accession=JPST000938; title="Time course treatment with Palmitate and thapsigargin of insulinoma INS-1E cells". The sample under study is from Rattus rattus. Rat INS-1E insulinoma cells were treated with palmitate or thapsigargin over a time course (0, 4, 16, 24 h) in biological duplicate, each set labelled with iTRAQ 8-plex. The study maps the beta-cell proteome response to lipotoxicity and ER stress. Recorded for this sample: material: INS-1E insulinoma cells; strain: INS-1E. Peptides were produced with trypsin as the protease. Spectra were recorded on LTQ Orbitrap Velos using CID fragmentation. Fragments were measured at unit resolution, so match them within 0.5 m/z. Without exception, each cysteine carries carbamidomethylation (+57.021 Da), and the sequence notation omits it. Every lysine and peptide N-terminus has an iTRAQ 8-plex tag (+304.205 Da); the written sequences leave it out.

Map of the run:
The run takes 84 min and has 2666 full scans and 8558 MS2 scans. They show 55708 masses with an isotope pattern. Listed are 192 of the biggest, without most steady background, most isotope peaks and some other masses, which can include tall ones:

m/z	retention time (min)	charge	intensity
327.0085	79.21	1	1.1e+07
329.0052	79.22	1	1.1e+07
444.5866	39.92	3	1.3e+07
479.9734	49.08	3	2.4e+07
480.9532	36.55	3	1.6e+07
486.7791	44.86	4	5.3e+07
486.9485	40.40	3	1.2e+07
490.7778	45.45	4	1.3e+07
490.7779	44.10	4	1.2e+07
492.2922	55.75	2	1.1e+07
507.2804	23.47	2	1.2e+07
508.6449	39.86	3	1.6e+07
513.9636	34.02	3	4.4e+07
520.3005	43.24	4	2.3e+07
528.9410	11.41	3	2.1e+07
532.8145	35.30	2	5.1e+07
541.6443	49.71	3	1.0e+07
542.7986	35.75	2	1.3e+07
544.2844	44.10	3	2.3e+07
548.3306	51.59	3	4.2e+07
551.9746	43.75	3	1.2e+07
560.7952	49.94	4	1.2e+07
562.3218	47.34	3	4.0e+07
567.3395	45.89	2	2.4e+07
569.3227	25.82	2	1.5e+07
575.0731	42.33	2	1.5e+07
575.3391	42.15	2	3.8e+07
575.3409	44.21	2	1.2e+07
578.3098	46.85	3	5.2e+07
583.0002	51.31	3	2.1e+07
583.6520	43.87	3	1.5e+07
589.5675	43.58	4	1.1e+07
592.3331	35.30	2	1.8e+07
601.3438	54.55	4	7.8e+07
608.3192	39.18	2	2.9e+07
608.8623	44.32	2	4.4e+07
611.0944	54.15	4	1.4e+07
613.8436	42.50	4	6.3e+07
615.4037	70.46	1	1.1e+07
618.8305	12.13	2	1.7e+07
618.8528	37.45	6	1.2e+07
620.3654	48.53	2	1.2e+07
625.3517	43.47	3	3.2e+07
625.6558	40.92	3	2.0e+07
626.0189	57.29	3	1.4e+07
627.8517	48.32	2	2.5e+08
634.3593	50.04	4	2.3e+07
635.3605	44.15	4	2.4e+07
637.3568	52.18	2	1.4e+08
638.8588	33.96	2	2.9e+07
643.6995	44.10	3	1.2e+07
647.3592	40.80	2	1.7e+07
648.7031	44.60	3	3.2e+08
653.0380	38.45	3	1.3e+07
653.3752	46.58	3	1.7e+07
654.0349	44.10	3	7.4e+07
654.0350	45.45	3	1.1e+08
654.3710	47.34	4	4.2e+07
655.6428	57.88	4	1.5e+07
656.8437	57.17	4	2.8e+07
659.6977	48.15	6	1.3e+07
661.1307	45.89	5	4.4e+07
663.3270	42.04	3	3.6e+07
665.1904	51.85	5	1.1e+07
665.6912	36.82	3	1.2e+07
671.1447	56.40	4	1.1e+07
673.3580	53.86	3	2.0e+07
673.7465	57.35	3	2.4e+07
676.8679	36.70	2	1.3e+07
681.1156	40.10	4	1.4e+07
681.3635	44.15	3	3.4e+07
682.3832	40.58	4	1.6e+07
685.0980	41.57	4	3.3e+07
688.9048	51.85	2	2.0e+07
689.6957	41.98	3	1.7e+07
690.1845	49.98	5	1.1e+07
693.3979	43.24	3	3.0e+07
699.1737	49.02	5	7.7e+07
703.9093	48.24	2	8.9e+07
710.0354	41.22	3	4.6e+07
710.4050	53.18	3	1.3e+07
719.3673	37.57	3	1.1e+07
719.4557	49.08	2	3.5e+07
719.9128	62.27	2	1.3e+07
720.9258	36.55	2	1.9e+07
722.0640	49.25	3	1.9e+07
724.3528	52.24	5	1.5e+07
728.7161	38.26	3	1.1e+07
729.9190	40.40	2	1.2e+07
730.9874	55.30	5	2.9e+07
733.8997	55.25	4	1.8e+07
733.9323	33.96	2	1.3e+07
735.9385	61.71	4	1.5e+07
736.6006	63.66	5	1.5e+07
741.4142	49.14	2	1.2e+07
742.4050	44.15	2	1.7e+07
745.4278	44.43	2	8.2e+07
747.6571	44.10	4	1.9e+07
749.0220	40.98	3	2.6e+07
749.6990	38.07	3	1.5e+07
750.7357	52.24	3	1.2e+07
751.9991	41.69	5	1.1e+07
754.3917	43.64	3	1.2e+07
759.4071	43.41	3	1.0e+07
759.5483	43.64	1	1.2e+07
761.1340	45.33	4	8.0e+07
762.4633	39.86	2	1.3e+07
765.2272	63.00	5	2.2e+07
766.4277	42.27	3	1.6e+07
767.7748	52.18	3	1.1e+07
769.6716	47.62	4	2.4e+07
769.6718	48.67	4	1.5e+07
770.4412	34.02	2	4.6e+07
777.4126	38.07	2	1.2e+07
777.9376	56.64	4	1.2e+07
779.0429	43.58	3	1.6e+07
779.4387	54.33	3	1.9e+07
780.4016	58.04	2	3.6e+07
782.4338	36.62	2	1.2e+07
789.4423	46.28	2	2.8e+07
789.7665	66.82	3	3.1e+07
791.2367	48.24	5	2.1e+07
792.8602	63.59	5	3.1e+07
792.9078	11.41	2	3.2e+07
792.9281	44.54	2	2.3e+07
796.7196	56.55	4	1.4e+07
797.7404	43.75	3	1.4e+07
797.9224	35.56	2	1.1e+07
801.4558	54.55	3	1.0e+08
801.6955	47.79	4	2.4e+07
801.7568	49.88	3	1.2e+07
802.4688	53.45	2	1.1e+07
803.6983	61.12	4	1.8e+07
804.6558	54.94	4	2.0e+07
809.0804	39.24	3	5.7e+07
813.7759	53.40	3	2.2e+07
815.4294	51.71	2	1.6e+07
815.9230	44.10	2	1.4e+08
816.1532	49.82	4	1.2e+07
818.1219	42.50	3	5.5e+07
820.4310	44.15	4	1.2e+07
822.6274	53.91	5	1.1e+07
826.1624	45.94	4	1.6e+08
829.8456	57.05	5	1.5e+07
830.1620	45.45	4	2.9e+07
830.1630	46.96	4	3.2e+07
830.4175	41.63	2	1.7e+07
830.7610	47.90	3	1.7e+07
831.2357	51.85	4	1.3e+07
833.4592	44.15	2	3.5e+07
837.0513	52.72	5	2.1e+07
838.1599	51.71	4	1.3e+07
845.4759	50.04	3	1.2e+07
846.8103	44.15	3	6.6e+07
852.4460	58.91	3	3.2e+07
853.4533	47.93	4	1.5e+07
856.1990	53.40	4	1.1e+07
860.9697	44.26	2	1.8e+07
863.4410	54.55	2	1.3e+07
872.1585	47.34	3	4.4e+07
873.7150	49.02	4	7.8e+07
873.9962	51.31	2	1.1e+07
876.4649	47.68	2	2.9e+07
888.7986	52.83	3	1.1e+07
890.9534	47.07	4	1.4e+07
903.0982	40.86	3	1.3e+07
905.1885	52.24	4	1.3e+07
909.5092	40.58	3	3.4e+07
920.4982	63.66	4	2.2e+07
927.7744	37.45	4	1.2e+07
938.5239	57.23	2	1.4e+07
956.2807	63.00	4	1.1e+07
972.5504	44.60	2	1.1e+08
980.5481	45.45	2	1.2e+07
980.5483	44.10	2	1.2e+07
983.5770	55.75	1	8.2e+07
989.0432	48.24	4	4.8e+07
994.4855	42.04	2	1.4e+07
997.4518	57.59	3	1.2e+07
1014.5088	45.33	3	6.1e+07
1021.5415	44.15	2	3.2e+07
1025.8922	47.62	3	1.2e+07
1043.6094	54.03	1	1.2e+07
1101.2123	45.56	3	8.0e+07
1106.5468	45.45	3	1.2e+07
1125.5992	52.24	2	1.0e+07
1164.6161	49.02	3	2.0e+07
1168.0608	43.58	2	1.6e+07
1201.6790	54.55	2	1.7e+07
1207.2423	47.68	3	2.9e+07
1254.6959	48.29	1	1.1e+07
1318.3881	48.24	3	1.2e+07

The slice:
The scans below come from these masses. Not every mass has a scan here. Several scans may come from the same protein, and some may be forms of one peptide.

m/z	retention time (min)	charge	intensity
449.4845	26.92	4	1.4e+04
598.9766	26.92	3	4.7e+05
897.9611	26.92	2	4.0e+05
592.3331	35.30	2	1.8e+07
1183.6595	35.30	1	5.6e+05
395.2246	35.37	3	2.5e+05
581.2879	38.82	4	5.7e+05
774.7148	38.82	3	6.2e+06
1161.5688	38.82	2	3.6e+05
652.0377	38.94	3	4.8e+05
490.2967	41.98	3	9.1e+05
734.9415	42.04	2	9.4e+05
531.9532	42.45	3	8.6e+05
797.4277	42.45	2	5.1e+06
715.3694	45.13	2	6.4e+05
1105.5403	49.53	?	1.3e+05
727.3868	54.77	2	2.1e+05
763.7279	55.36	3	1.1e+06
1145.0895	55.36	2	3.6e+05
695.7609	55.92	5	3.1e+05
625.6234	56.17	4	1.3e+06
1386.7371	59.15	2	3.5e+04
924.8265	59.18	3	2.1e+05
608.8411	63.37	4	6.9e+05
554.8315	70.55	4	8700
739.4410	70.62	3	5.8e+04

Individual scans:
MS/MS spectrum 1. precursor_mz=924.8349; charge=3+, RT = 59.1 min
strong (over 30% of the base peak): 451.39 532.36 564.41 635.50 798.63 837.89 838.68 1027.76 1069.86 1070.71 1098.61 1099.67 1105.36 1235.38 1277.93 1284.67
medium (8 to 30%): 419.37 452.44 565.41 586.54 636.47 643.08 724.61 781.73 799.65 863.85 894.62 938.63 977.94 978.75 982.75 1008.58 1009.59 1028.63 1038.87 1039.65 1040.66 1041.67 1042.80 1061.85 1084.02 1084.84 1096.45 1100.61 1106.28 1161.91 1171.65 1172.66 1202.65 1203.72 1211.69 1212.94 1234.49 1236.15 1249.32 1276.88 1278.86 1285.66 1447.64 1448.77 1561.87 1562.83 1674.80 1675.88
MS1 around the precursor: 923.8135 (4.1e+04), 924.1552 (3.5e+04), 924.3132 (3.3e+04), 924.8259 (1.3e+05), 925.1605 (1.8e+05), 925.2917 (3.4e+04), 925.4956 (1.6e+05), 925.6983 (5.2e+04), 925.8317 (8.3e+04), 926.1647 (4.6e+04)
Assigned peaks: 451.39 -> y1, 564.41 -> y2, 635.50 -> y3, 798.63 -> y4, 1041.67 -> y6, 1098.61 -> y7, 1211.69 -> y8, 419.37 -> b1, 532.36 -> b2, 1008.58 -> b6, 1171.65 -> b7, 586.54 -> b7 2+, 1284.67 -> b8, 643.08 -> b8 2+, 1447.64 -> b9, 724.61 -> b9 2+, 1561.87 -> b10, 781.73 -> b10 2+, 1674.80 -> b11, 837.89 -> b11 2+, 1069.86 -> b15 2+, 1105.36 -> b16 2+, 1161.91 -> b17 2+, 938.63 -> y13-H2O 2+, 452.44 -> y1 isotope, 565.41 -> y2 isotope, 636.47 -> y3 isotope, 799.65 -> y4 isotope, 1009.59 -> b6 isotope, 1042.80 -> y6 isotope, 1099.67 -> y7 isotope, 1172.66 -> b7 isotope, 1285.66 -> b8 isotope, 1448.77 -> b9 isotope, 1562.83 -> b10 isotope, 1675.88 -> b11 isotope
Top candidate: NLPSYEYLYNLGDQYALK [good]
Source protein: Dolichyl-diphosphooligosaccharide--protein glycosyltransferase subunit 1 (Rpn1, P07153, Rattus norvegicus)

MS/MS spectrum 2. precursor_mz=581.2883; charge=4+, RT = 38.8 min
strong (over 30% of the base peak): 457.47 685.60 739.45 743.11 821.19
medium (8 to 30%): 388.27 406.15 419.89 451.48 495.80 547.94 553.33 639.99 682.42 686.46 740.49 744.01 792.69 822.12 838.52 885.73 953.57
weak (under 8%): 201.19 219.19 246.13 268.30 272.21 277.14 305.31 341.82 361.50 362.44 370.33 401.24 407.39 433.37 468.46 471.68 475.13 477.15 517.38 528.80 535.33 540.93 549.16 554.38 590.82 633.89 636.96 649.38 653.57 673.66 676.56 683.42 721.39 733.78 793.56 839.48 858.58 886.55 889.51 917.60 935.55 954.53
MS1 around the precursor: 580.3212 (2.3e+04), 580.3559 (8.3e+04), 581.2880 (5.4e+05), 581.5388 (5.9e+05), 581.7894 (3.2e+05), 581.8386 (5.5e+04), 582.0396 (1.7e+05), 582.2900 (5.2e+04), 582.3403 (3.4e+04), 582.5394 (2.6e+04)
Assigned peaks: 219.19 -> y3 2+, 636.96 -> y10 2+, 685.60 -> y11 2+, 457.47 -> y11 3+, 743.11 -> y12 2+, 495.80 -> y12 3+, 792.69 -> y13 2+, 821.19 -> y14 2+, 547.94 -> y14 3+, 885.73 -> y15 2+, 639.99 -> y16 3+, 553.33 -> b2, 682.42 -> b3, 739.45 -> b4, 838.52 -> b5, 953.57 -> b6, 721.39 -> b4-H2O, 935.55 -> b6-H2O, 554.38 -> b2 isotope, 683.42 -> b3 isotope, 740.49 -> b4 isotope, 839.48 -> b5 isotope, 954.53 -> b6 isotope
Top candidate: TFEGVDPQTTSM(ox)RDVYR [firm]
Source protein: Rab GDP dissociation inhibitor alpha (Gdi1, P50398, Rattus norvegicus)

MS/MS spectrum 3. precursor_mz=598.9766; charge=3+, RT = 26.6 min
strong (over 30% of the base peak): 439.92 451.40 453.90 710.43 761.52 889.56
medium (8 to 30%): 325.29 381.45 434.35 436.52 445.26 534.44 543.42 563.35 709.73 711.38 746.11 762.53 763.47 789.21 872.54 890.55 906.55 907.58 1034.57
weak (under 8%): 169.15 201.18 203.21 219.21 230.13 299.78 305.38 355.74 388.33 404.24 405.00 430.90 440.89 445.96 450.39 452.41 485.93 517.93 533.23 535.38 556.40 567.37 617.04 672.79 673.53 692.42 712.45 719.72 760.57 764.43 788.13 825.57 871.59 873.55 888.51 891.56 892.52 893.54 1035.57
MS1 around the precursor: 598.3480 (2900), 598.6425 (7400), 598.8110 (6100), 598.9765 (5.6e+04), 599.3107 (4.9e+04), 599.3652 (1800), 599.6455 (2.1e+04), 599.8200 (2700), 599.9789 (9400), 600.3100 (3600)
Assigned peaks: 451.40 -> y1, 299.78 -> y2 2+, 761.52 -> y3, 381.45 -> y3 2+, 889.56 -> y4, 543.42 -> y6 2+, 617.04 -> y7 2+, 434.35 -> b1, 563.35 -> b2, 710.43 -> b3, 404.24 -> b4 2+, 906.55 -> b5, 453.90 -> b5 2+, 1034.57 -> b6, 517.93 -> b6 2+, 872.54 -> y4-NH3, 692.42 -> b3-H2O, 888.51 -> b5-H2O, 452.41 -> y1 isotope, 711.38 -> b3 isotope, 762.53 -> y3 isotope, 873.55 -> y4-NH3 isotope, 890.55 -> y4 isotope, 907.58 -> b5 isotope, 1035.57 -> b6 isotope
Top candidate: EEM(ox)PVQYM(ox)K [firm]
Source protein: Beta-hexosaminidase subunit alpha (Hexa, Q641X3, Rattus norvegicus)

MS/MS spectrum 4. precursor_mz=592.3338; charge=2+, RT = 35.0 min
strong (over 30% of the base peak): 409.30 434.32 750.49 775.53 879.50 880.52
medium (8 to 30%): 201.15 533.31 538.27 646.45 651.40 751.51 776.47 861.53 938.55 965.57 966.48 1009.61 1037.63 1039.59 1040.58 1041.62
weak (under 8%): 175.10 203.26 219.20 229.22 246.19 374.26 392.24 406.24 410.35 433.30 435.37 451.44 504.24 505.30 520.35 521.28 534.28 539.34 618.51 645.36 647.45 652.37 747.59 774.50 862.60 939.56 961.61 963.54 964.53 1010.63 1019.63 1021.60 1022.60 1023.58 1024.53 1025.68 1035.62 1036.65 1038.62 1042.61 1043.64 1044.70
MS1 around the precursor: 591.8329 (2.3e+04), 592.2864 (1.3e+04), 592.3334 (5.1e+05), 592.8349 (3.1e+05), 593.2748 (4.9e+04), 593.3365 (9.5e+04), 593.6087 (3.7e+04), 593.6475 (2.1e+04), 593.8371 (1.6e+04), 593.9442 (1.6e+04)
Assigned peaks: 175.10 -> y1, 246.19 -> y2, 409.30 -> y3, 538.27 -> y4, 651.40 -> y5, 750.49 -> y6, 434.32 -> b1, 533.31 -> b2, 646.45 -> b3, 775.53 -> b4, 938.55 -> b5, 1009.61 -> b6, 229.22 -> y2-NH3, 392.24 -> y3-NH3, 520.35 -> y4-H2O, 521.28 -> y4-NH3, 406.24 -> a1, 505.30 -> a2, 618.51 -> a3, 410.35 -> y3 isotope, 435.37 -> b1 isotope, 534.28 -> b2 isotope, 539.34 -> y4 isotope, 647.45 -> b3 isotope, 652.37 -> y5 isotope, 751.51 -> y6 isotope, 776.47 -> b4 isotope, 939.56 -> b5 isotope, 1010.63 -> b6 isotope
Top candidate: EVIEYAR [firm]
Source protein: Beta-hexosaminidase subunit alpha (Hexa, Q641X3, Rattus norvegicus)

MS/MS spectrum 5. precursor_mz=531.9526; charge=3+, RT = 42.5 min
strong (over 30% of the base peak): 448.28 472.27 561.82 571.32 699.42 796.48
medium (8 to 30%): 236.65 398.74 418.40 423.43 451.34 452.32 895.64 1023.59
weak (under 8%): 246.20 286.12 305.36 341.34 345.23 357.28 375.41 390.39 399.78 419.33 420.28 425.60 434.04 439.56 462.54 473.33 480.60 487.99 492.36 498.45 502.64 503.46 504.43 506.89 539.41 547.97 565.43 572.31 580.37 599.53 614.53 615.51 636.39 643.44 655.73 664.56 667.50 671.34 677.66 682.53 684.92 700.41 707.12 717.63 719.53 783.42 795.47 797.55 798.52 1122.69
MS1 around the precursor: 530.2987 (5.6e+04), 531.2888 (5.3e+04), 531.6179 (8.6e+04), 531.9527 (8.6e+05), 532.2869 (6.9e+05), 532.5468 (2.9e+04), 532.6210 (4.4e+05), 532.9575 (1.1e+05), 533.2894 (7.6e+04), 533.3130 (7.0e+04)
Assigned peaks: 246.20 -> y2, 472.27 -> y4, 236.65 -> y4 2+, 571.32 -> y5, 699.42 -> y6, 798.52 -> y7, 452.32 -> b1, 539.41 -> b2, 667.50 -> b3, 796.48 -> b4, 398.74 -> b4 2+, 895.64 -> b5, 448.28 -> b5 2+, 1023.59 -> b6, 1122.69 -> b7, 561.82 -> b7 2+, 357.28 -> y3-H2O, 473.33 -> y4 isotope, 572.31 -> y5 isotope, 700.41 -> y6 isotope, 797.55 -> b4 isotope
Top candidate: FSQEVQVPEAR [firm]
Source protein: ribonucleoside-diphosphate reductase (Rrm2b, D4ADQ1, Rattus norvegicus)

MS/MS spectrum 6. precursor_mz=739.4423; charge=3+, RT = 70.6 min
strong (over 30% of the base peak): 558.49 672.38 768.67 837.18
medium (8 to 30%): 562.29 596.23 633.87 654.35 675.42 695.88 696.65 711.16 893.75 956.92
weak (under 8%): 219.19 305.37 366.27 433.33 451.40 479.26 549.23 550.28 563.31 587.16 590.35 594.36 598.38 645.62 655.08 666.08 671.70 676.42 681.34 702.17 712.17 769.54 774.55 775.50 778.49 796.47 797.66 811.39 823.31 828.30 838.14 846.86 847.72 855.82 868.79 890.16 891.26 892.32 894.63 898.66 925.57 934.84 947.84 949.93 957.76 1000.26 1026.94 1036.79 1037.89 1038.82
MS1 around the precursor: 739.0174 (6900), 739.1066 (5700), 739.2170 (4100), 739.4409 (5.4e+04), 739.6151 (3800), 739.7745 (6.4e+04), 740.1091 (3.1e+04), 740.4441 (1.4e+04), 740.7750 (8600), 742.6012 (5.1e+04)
Assigned peaks: 681.34 -> y6, 796.47 -> y7, 433.33 -> b1, 562.29 -> b2, 675.42 -> b3, 774.55 -> b4, 654.35 -> b6 2+, 711.16 -> b7 2+, 768.67 -> b8 2+, 837.18 -> b9 2+, 558.49 -> b9 3+, 893.75 -> b10 2+, 596.23 -> b10 3+, 633.87 -> b11 3+, 672.38 -> b12 3+, 695.88 -> b13 3+, 563.31 -> b2 isotope, 676.42 -> b3 isotope, 775.50 -> b4 isotope
Top candidate: QELVTKIDHILDAL [firm]
Source protein: Dolichyl-diphosphooligosaccharide--protein glycosyltransferase subunit 1 (Rpn1, P07153, Rattus norvegicus)

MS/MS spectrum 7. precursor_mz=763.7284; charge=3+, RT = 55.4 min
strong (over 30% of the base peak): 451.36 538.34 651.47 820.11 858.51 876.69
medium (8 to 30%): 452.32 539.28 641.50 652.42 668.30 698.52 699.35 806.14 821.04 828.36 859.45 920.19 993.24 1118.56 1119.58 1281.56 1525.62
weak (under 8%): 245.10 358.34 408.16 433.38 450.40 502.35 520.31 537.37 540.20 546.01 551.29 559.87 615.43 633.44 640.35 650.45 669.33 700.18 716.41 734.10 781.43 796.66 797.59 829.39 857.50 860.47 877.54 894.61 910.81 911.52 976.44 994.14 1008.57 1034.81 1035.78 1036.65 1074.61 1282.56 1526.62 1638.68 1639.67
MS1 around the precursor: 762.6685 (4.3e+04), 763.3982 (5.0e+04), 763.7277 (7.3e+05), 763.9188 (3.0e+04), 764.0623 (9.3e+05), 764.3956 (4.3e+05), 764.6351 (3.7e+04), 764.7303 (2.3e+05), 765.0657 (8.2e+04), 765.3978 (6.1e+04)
Assigned peaks: 451.36 -> y1, 538.34 -> y2, 651.47 -> y3, 1008.57 -> y6, 668.30 -> y8 2+, 716.41 -> y9 2+, 796.66 -> y10 2+, 551.29 -> b2, 698.52 -> b3, 858.51 -> b4, 1118.56 -> b6, 559.87 -> b6 2+, 1281.56 -> b7, 641.50 -> b7 2+, 1525.62 -> b9, 1638.68 -> b10, 820.11 -> b10 2+, 876.69 -> b11 2+, 920.19 -> b12 2+, 433.38 -> y1-H2O, 520.31 -> y2-H2O, 633.44 -> y3-H2O, 539.28 -> y2 isotope, 652.42 -> y3 isotope, 699.35 -> b3 isotope, 859.45 -> b4 isotope, 1119.58 -> b6 isotope, 1282.56 -> b7 isotope, 1526.62 -> b9 isotope, 1639.67 -> b10 isotope
Top candidate: M(ox)VFCPYYDEILSK [firm]
Source protein: Similar to RIKEN cDNA C130096D04 gene (Predicted) (Tcp11l1, A6HNU7, Rattus norvegicus)

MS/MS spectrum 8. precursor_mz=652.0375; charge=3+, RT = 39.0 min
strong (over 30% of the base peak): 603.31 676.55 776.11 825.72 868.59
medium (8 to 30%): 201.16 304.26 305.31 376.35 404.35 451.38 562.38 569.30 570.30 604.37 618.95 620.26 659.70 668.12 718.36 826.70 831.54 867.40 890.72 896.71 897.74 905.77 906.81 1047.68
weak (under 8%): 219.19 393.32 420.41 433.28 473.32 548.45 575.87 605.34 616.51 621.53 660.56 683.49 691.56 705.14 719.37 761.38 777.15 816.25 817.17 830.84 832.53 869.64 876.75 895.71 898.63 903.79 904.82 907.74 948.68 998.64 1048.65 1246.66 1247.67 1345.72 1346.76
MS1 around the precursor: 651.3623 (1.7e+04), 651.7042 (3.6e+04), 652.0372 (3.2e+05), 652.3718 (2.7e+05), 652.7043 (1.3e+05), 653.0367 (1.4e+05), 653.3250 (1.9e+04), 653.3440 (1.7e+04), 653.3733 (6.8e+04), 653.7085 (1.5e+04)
Assigned peaks: 304.26 -> y2, 433.28 -> y3, 603.31 -> y5, 718.36 -> y6, 831.54 -> y7, 776.11 -> y11 2+, 404.35 -> b1, 620.26 -> b3, 691.56 -> b4, 562.38 -> b5 2+, 618.95 -> b6 2+, 676.55 -> b7 2+, 705.14 -> b8 2+, 825.72 -> b10 2+, 890.72 -> b11 2+, 473.32 -> b2-H2O, 376.35 -> a1, 668.12 -> y9 2+ or b7-NH3 2+, 604.37 -> y5 isotope, 719.37 -> y6 isotope, 832.53 -> y7 isotope
Top candidate: VSEAKIDGIEER [firm]
Source protein: FAS-associated death domain protein (Fadd, Q8R2E7, Rattus norvegicus)

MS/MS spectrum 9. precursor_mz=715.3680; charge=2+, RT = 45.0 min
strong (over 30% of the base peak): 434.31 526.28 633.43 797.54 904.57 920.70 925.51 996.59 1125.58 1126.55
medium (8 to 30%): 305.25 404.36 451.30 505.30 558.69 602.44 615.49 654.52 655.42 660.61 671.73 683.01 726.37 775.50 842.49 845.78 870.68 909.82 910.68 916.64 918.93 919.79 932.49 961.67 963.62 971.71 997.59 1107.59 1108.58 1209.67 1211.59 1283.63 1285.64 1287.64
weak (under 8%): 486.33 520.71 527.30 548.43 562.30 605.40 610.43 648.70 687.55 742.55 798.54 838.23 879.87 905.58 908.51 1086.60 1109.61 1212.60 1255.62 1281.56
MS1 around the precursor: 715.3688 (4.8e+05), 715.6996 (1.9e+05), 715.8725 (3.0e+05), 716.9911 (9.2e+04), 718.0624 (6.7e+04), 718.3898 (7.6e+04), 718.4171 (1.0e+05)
Assigned peaks: 526.28 -> y4, 655.42 -> y5, 726.37 -> y6, 797.54 -> y7, 925.51 -> y8, 996.59 -> y9, 434.31 -> b1, 505.30 -> b2, 633.43 -> b3, 775.50 -> b5, 904.57 -> b6, 961.67 -> b7, 1108.58 -> b8, 1255.62 -> b9, 305.25 -> y2-NH3, 451.30 -> y3-H2O, 908.51 -> y8-NH3, 615.49 -> b3-H2O, 687.55 -> b4-NH3, 605.40 -> a3, 527.30 -> y4 isotope, 798.54 -> y7 isotope, 905.58 -> b6 isotope, 997.59 -> y9 isotope, 1109.61 -> b8 isotope
Top candidate: EAQAAEGFFR [firm]
Source protein: Chromobox protein homolog 7 (Cbx7, P60889, Rattus norvegicus)

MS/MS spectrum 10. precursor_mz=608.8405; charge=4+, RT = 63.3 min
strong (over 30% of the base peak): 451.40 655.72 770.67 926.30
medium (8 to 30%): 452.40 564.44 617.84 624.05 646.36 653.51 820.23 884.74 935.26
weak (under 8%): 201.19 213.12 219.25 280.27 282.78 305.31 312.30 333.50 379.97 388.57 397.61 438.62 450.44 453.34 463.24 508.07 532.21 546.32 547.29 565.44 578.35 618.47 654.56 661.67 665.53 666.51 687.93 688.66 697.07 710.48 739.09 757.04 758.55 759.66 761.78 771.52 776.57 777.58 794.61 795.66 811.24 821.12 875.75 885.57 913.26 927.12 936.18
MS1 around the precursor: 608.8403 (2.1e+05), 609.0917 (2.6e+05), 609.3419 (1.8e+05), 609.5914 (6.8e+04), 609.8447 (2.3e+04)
Assigned peaks: 451.40 -> y1, 564.44 -> y2, 665.53 -> y3, 333.50 -> y3 2+, 794.61 -> y4, 653.51 -> b9 2+, 697.07 -> b10 2+, 770.67 -> b11 2+, 820.23 -> b12 2+, 884.74 -> b13 2+, 935.26 -> b14 2+, 776.57 -> y4-H2O, 687.93 -> b10-H2O 2+, 926.30 -> b14-H2O 2+, 452.40 -> y1 isotope, 565.44 -> y2 isotope, 666.51 -> y3 isotope, 777.58 -> y4-H2O isotope, 795.66 -> y4 isotope
Top candidate: GSELSERIESFVETLK [firm]
Source protein: Translation initiation factor eIF2B subunit beta (Eif2b2, Q62818, Rattus norvegicus)

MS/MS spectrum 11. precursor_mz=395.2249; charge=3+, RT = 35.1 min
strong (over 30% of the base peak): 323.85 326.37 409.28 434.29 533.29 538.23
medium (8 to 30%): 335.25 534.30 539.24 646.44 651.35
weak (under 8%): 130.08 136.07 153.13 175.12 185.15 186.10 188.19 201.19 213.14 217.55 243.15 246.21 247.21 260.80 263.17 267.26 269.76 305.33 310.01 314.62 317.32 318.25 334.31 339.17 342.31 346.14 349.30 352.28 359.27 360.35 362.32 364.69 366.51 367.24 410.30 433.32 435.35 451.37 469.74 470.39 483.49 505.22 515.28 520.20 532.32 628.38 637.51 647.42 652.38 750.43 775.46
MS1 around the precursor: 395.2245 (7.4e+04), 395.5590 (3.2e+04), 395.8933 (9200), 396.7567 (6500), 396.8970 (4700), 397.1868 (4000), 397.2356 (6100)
The same neutral mass as scan 4, at another charge and at about the same time. Recurring here: scan 4's b3, b4, y1, y2, y3, y4, y5 and y6.
Assigned peaks: 175.12 -> y1, 246.21 -> y2, 409.28 -> y3, 538.23 -> y4, 269.76 -> y4 2+, 651.35 -> y5, 326.37 -> y5 2+, 750.43 -> y6, 434.29 -> b1, 533.29 -> b2, 646.44 -> b3, 323.85 -> b3 2+, 775.46 -> b4, 469.74 -> b5 2+, 628.38 -> b3-H2O, 410.30 -> y3 isotope, 435.35 -> b1 isotope, 534.30 -> b2 isotope, 539.24 -> y4 isotope, 647.42 -> b3 isotope, 652.38 -> y5 isotope
Top candidate: EVIEYAR [firm]
Source protein: Beta-hexosaminidase subunit alpha (Hexa, Q641X3, Rattus norvegicus)

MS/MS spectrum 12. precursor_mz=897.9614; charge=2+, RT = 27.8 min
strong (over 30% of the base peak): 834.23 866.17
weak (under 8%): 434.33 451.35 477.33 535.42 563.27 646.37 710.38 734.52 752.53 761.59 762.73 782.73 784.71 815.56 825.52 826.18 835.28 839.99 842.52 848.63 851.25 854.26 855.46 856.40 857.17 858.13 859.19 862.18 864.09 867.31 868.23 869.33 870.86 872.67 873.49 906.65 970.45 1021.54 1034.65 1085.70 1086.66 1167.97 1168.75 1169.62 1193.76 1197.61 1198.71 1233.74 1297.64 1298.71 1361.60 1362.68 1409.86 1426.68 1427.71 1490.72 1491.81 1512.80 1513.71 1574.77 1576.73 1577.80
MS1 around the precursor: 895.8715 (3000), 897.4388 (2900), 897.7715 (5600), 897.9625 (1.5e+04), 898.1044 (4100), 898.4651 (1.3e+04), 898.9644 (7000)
Same neutral mass as scan 3, in a different charge state. Recurring here: scan 3's b2, b3, b5, b6 and y1.
Assigned peaks: 451.35 -> y1, 1085.70 -> y6, 563.27 -> b2, 710.38 -> b3, 906.65 -> b5, 1034.65 -> b6, 1197.61 -> b7, 1169.62 -> a7, 1086.66 -> y6 isotope
Top candidate: EEM(ox)PVQYM(ox)K [good]
Source protein: Beta-hexosaminidase subunit alpha (Hexa, Q641X3, Rattus norvegicus)

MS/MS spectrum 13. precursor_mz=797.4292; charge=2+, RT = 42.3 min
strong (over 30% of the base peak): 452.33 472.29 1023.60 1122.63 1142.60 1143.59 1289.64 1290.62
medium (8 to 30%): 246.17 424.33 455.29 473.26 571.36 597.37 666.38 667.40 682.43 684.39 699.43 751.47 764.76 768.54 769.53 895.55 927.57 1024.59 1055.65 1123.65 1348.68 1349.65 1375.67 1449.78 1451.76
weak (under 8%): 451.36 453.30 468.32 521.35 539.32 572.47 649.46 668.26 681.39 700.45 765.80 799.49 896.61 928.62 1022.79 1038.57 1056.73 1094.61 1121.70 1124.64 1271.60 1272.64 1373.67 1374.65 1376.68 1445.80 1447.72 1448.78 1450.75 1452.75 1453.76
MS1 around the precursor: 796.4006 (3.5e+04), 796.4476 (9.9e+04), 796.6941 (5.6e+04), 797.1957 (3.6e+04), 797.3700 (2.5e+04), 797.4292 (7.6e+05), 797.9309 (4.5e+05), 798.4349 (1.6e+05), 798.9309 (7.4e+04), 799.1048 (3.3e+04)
The same neutral mass as scan 5, at another charge and at about the same time. Recurring here: that scan's b3, b5, b6, b7, y2, y4, y5 and y6.
Assigned peaks: 246.17 -> y2, 472.29 -> y4, 571.36 -> y5, 699.43 -> y6, 927.57 -> y8, 1055.65 -> y9, 1142.60 -> y10, 452.33 -> b1, 539.32 -> b2, 667.40 -> b3, 895.55 -> b5, 1023.60 -> b6, 1122.63 -> b7, 1348.68 -> b9, 681.39 -> y6-H2O, 682.43 -> y6-NH3, 1038.57 -> y9-NH3, 521.35 -> b2-H2O, 649.46 -> b3-H2O, 424.33 -> a1, 768.54 -> a4, 1094.61 -> a7, 455.29 -> y4-NH3 or y8-H2O 2+, 453.30 -> b1 isotope, 473.26 -> y4 isotope, 572.47 -> y5 isotope, 668.26 -> b3 isotope, 700.45 -> y6 isotope, 896.61 -> b5 isotope, 928.62 -> y8 isotope, 1024.59 -> b6 isotope, 1056.73 -> y9 isotope, 1123.65 -> b7 isotope, 1143.59 -> y10 isotope, 1349.65 -> b9 isotope
Top candidate: FSQEVQVPEAR [firm]
Source protein: ribonucleoside-diphosphate reductase (Rrm2b, D4ADQ1, Rattus norvegicus)

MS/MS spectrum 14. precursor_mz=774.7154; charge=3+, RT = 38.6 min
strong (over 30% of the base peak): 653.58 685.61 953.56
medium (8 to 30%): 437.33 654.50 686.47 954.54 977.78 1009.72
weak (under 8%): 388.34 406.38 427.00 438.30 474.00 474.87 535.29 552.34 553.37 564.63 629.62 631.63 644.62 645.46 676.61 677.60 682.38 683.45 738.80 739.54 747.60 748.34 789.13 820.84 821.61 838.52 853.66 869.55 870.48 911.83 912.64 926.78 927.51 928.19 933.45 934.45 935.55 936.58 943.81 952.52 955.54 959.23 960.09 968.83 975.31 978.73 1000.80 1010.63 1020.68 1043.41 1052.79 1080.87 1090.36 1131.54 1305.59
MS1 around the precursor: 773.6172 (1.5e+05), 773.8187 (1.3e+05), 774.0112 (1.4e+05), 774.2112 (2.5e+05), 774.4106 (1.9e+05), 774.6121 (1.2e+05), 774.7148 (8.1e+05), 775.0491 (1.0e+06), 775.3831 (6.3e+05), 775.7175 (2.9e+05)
Same neutral mass as scan 2, in a different charge state and at about the same time. Recurring here: scan 2's b2, b3, b4, b5, b6 and y11 2+.
Assigned peaks: 437.33 -> y3, 685.61 -> y11 2+, 959.23 -> y16 2+, 553.37 -> b2, 682.38 -> b3, 739.54 -> b4, 838.52 -> b5, 953.56 -> b6, 935.55 -> b6-H2O, 438.30 -> y3 isotope, 683.45 -> b3 isotope, 936.58 -> b6-H2O isotope, 954.54 -> b6 isotope
Top candidate: TFEGVDPQTTSM(ox)RDVYR [firm]
Source protein: Rab GDP dissociation inhibitor alpha (Gdi1, P50398, Rattus norvegicus)

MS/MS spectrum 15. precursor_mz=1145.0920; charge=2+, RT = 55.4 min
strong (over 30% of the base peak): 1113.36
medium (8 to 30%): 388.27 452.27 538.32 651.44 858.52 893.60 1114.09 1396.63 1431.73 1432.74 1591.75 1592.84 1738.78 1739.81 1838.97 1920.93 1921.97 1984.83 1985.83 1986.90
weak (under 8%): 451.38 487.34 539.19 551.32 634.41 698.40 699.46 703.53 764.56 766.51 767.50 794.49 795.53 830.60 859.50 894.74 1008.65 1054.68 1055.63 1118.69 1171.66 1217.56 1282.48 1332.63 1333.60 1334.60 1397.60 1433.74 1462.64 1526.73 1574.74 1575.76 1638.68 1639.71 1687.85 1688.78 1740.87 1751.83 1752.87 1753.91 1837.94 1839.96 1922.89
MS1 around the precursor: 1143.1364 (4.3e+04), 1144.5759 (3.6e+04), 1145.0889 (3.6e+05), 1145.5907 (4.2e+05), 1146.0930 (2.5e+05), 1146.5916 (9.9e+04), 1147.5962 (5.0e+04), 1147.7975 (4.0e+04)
Same neutral mass as scan 7, in a different charge state and at about the same time. Shared peaks include that scan's b3, b4, b6, b10, y1, y2, y3 and y6.
Assigned peaks: 451.38 -> y1, 538.32 -> y2, 651.44 -> y3, 764.56 -> y4, 893.60 -> y5, 1008.65 -> y6, 1171.66 -> y7, 1431.73 -> y9, 1591.75 -> y10, 1738.78 -> y11, 1837.94 -> y12, 452.27 -> b1, 551.32 -> b2, 698.40 -> b3, 858.52 -> b4, 1118.69 -> b6, 1396.63 -> b8, 1638.68 -> b10, 1751.83 -> b11, 1838.97 -> b12, 634.41 -> y3-NH3, 1574.74 -> y10-NH3, 539.19 -> y2 isotope, 699.46 -> b3 isotope, 859.50 -> b4 isotope, 894.74 -> y5 isotope, 1397.60 -> b8 isotope, 1432.74 -> y9 isotope, 1592.84 -> y10 isotope, 1639.71 -> b10 isotope, 1739.81 -> y11 isotope, 1752.87 -> b11 isotope, 1839.96 -> b12 isotope
Top candidate: M(ox)VFCPYYDEILSK [firm]
Source protein: Similar to RIKEN cDNA C130096D04 gene (Predicted) (Tcp11l1, A6HNU7, Rattus norvegicus)

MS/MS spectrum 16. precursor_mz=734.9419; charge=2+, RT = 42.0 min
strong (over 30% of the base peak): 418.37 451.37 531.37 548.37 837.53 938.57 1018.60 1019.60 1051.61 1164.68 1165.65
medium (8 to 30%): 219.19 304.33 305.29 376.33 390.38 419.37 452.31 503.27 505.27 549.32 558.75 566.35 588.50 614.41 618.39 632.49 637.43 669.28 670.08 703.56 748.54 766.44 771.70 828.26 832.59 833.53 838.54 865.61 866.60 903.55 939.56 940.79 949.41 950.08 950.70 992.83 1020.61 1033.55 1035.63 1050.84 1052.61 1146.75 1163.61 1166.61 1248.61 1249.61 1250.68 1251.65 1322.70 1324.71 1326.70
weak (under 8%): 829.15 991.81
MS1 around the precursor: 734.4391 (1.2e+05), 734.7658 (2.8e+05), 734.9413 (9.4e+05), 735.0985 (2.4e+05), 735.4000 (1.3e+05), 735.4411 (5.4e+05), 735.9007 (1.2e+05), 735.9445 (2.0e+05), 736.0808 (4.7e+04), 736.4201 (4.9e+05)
Assigned peaks: 451.37 -> y1, 566.35 -> y2, 637.43 -> y3, 766.44 -> y4, 837.53 -> y5, 938.57 -> y6, 1051.61 -> y7, 418.37 -> b1, 531.37 -> b2, 632.49 -> b3, 703.56 -> b4, 832.59 -> b5, 903.55 -> b6, 1018.60 -> b7, 548.37 -> y2-H2O, 614.41 -> b3-H2O, 390.38 -> a1, 419.37 -> b1 isotope, 452.31 -> y1 isotope, 833.53 -> b5 isotope, 838.54 -> y5 isotope, 939.56 -> y6 isotope, 1019.60 -> b7 isotope, 1052.61 -> y7 isotope
Top candidate: LLTAEADK [firm]
Source protein: Pleiotropic regulator 1 (Plrg1, Q9WUC8, Rattus norvegicus)

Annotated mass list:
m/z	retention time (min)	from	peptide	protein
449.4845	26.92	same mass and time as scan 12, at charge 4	EEM(ox)PVQYM(ox)K	Hexa
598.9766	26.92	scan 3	EEM(ox)PVQYM(ox)K	Hexa
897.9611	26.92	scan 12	EEM(ox)PVQYM(ox)K	Hexa
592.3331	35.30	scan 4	EVIEYAR	Hexa
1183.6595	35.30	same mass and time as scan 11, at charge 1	EVIEYAR	Hexa
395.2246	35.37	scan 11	EVIEYAR	Hexa
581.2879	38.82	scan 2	TFEGVDPQTTSM(ox)RDVYR	Gdi1
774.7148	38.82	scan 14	TFEGVDPQTTSM(ox)RDVYR	Gdi1
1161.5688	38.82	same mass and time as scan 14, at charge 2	TFEGVDPQTTSM(ox)RDVYR	Gdi1
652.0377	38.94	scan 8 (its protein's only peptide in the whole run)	VSEAKIDGIEER	Fadd (rests on one peptide)
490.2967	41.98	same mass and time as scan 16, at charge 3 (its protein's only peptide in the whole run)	LLTAEADK	Plrg1 (rests on one peptide)
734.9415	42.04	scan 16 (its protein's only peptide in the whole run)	LLTAEADK	Plrg1 (rests on one peptide)
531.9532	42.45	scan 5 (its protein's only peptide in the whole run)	FSQEVQVPEAR	Rrm2b (rests on one peptide)
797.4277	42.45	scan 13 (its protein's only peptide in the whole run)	FSQEVQVPEAR	Rrm2b (rests on one peptide)
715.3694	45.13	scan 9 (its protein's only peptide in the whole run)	EAQAAEGFFR	Cbx7 (rests on one peptide)
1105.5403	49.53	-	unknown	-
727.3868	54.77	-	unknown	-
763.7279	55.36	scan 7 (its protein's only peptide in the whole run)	M(ox)VFCPYYDEILSK	Tcp11l1 (rests on one peptide)
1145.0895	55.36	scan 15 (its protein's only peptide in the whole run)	M(ox)VFCPYYDEILSK	Tcp11l1 (rests on one peptide)
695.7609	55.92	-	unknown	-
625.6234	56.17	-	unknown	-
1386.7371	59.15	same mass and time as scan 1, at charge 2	NLPSYEYLYNLGDQYALK	Rpn1
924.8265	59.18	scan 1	NLPSYEYLYNLGDQYALK	Rpn1
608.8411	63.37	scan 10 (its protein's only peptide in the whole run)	GSELSERIESFVETLK	Eif2b2 (rests on one peptide)
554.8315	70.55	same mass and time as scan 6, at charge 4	QELVTKIDHILDAL	Rpn1
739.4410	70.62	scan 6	QELVTKIDHILDAL	Rpn1

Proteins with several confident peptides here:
- Scans 1 and 6: 2 peptides of Dolichyl-diphosphooligosaccharide--protein glycosyltransferase subunit 1 (Rpn1, P07153, Rattus norvegicus). These scans cover residues 333-350 and 592-605 of its 605 residues.
- Scans 3, 4, 11 and 12: 2 peptides of Beta-hexosaminidase subunit alpha (Hexa, Q641X3, Rattus norvegicus). These scans cover residues 241-247 and 393-401 of its 528 residues.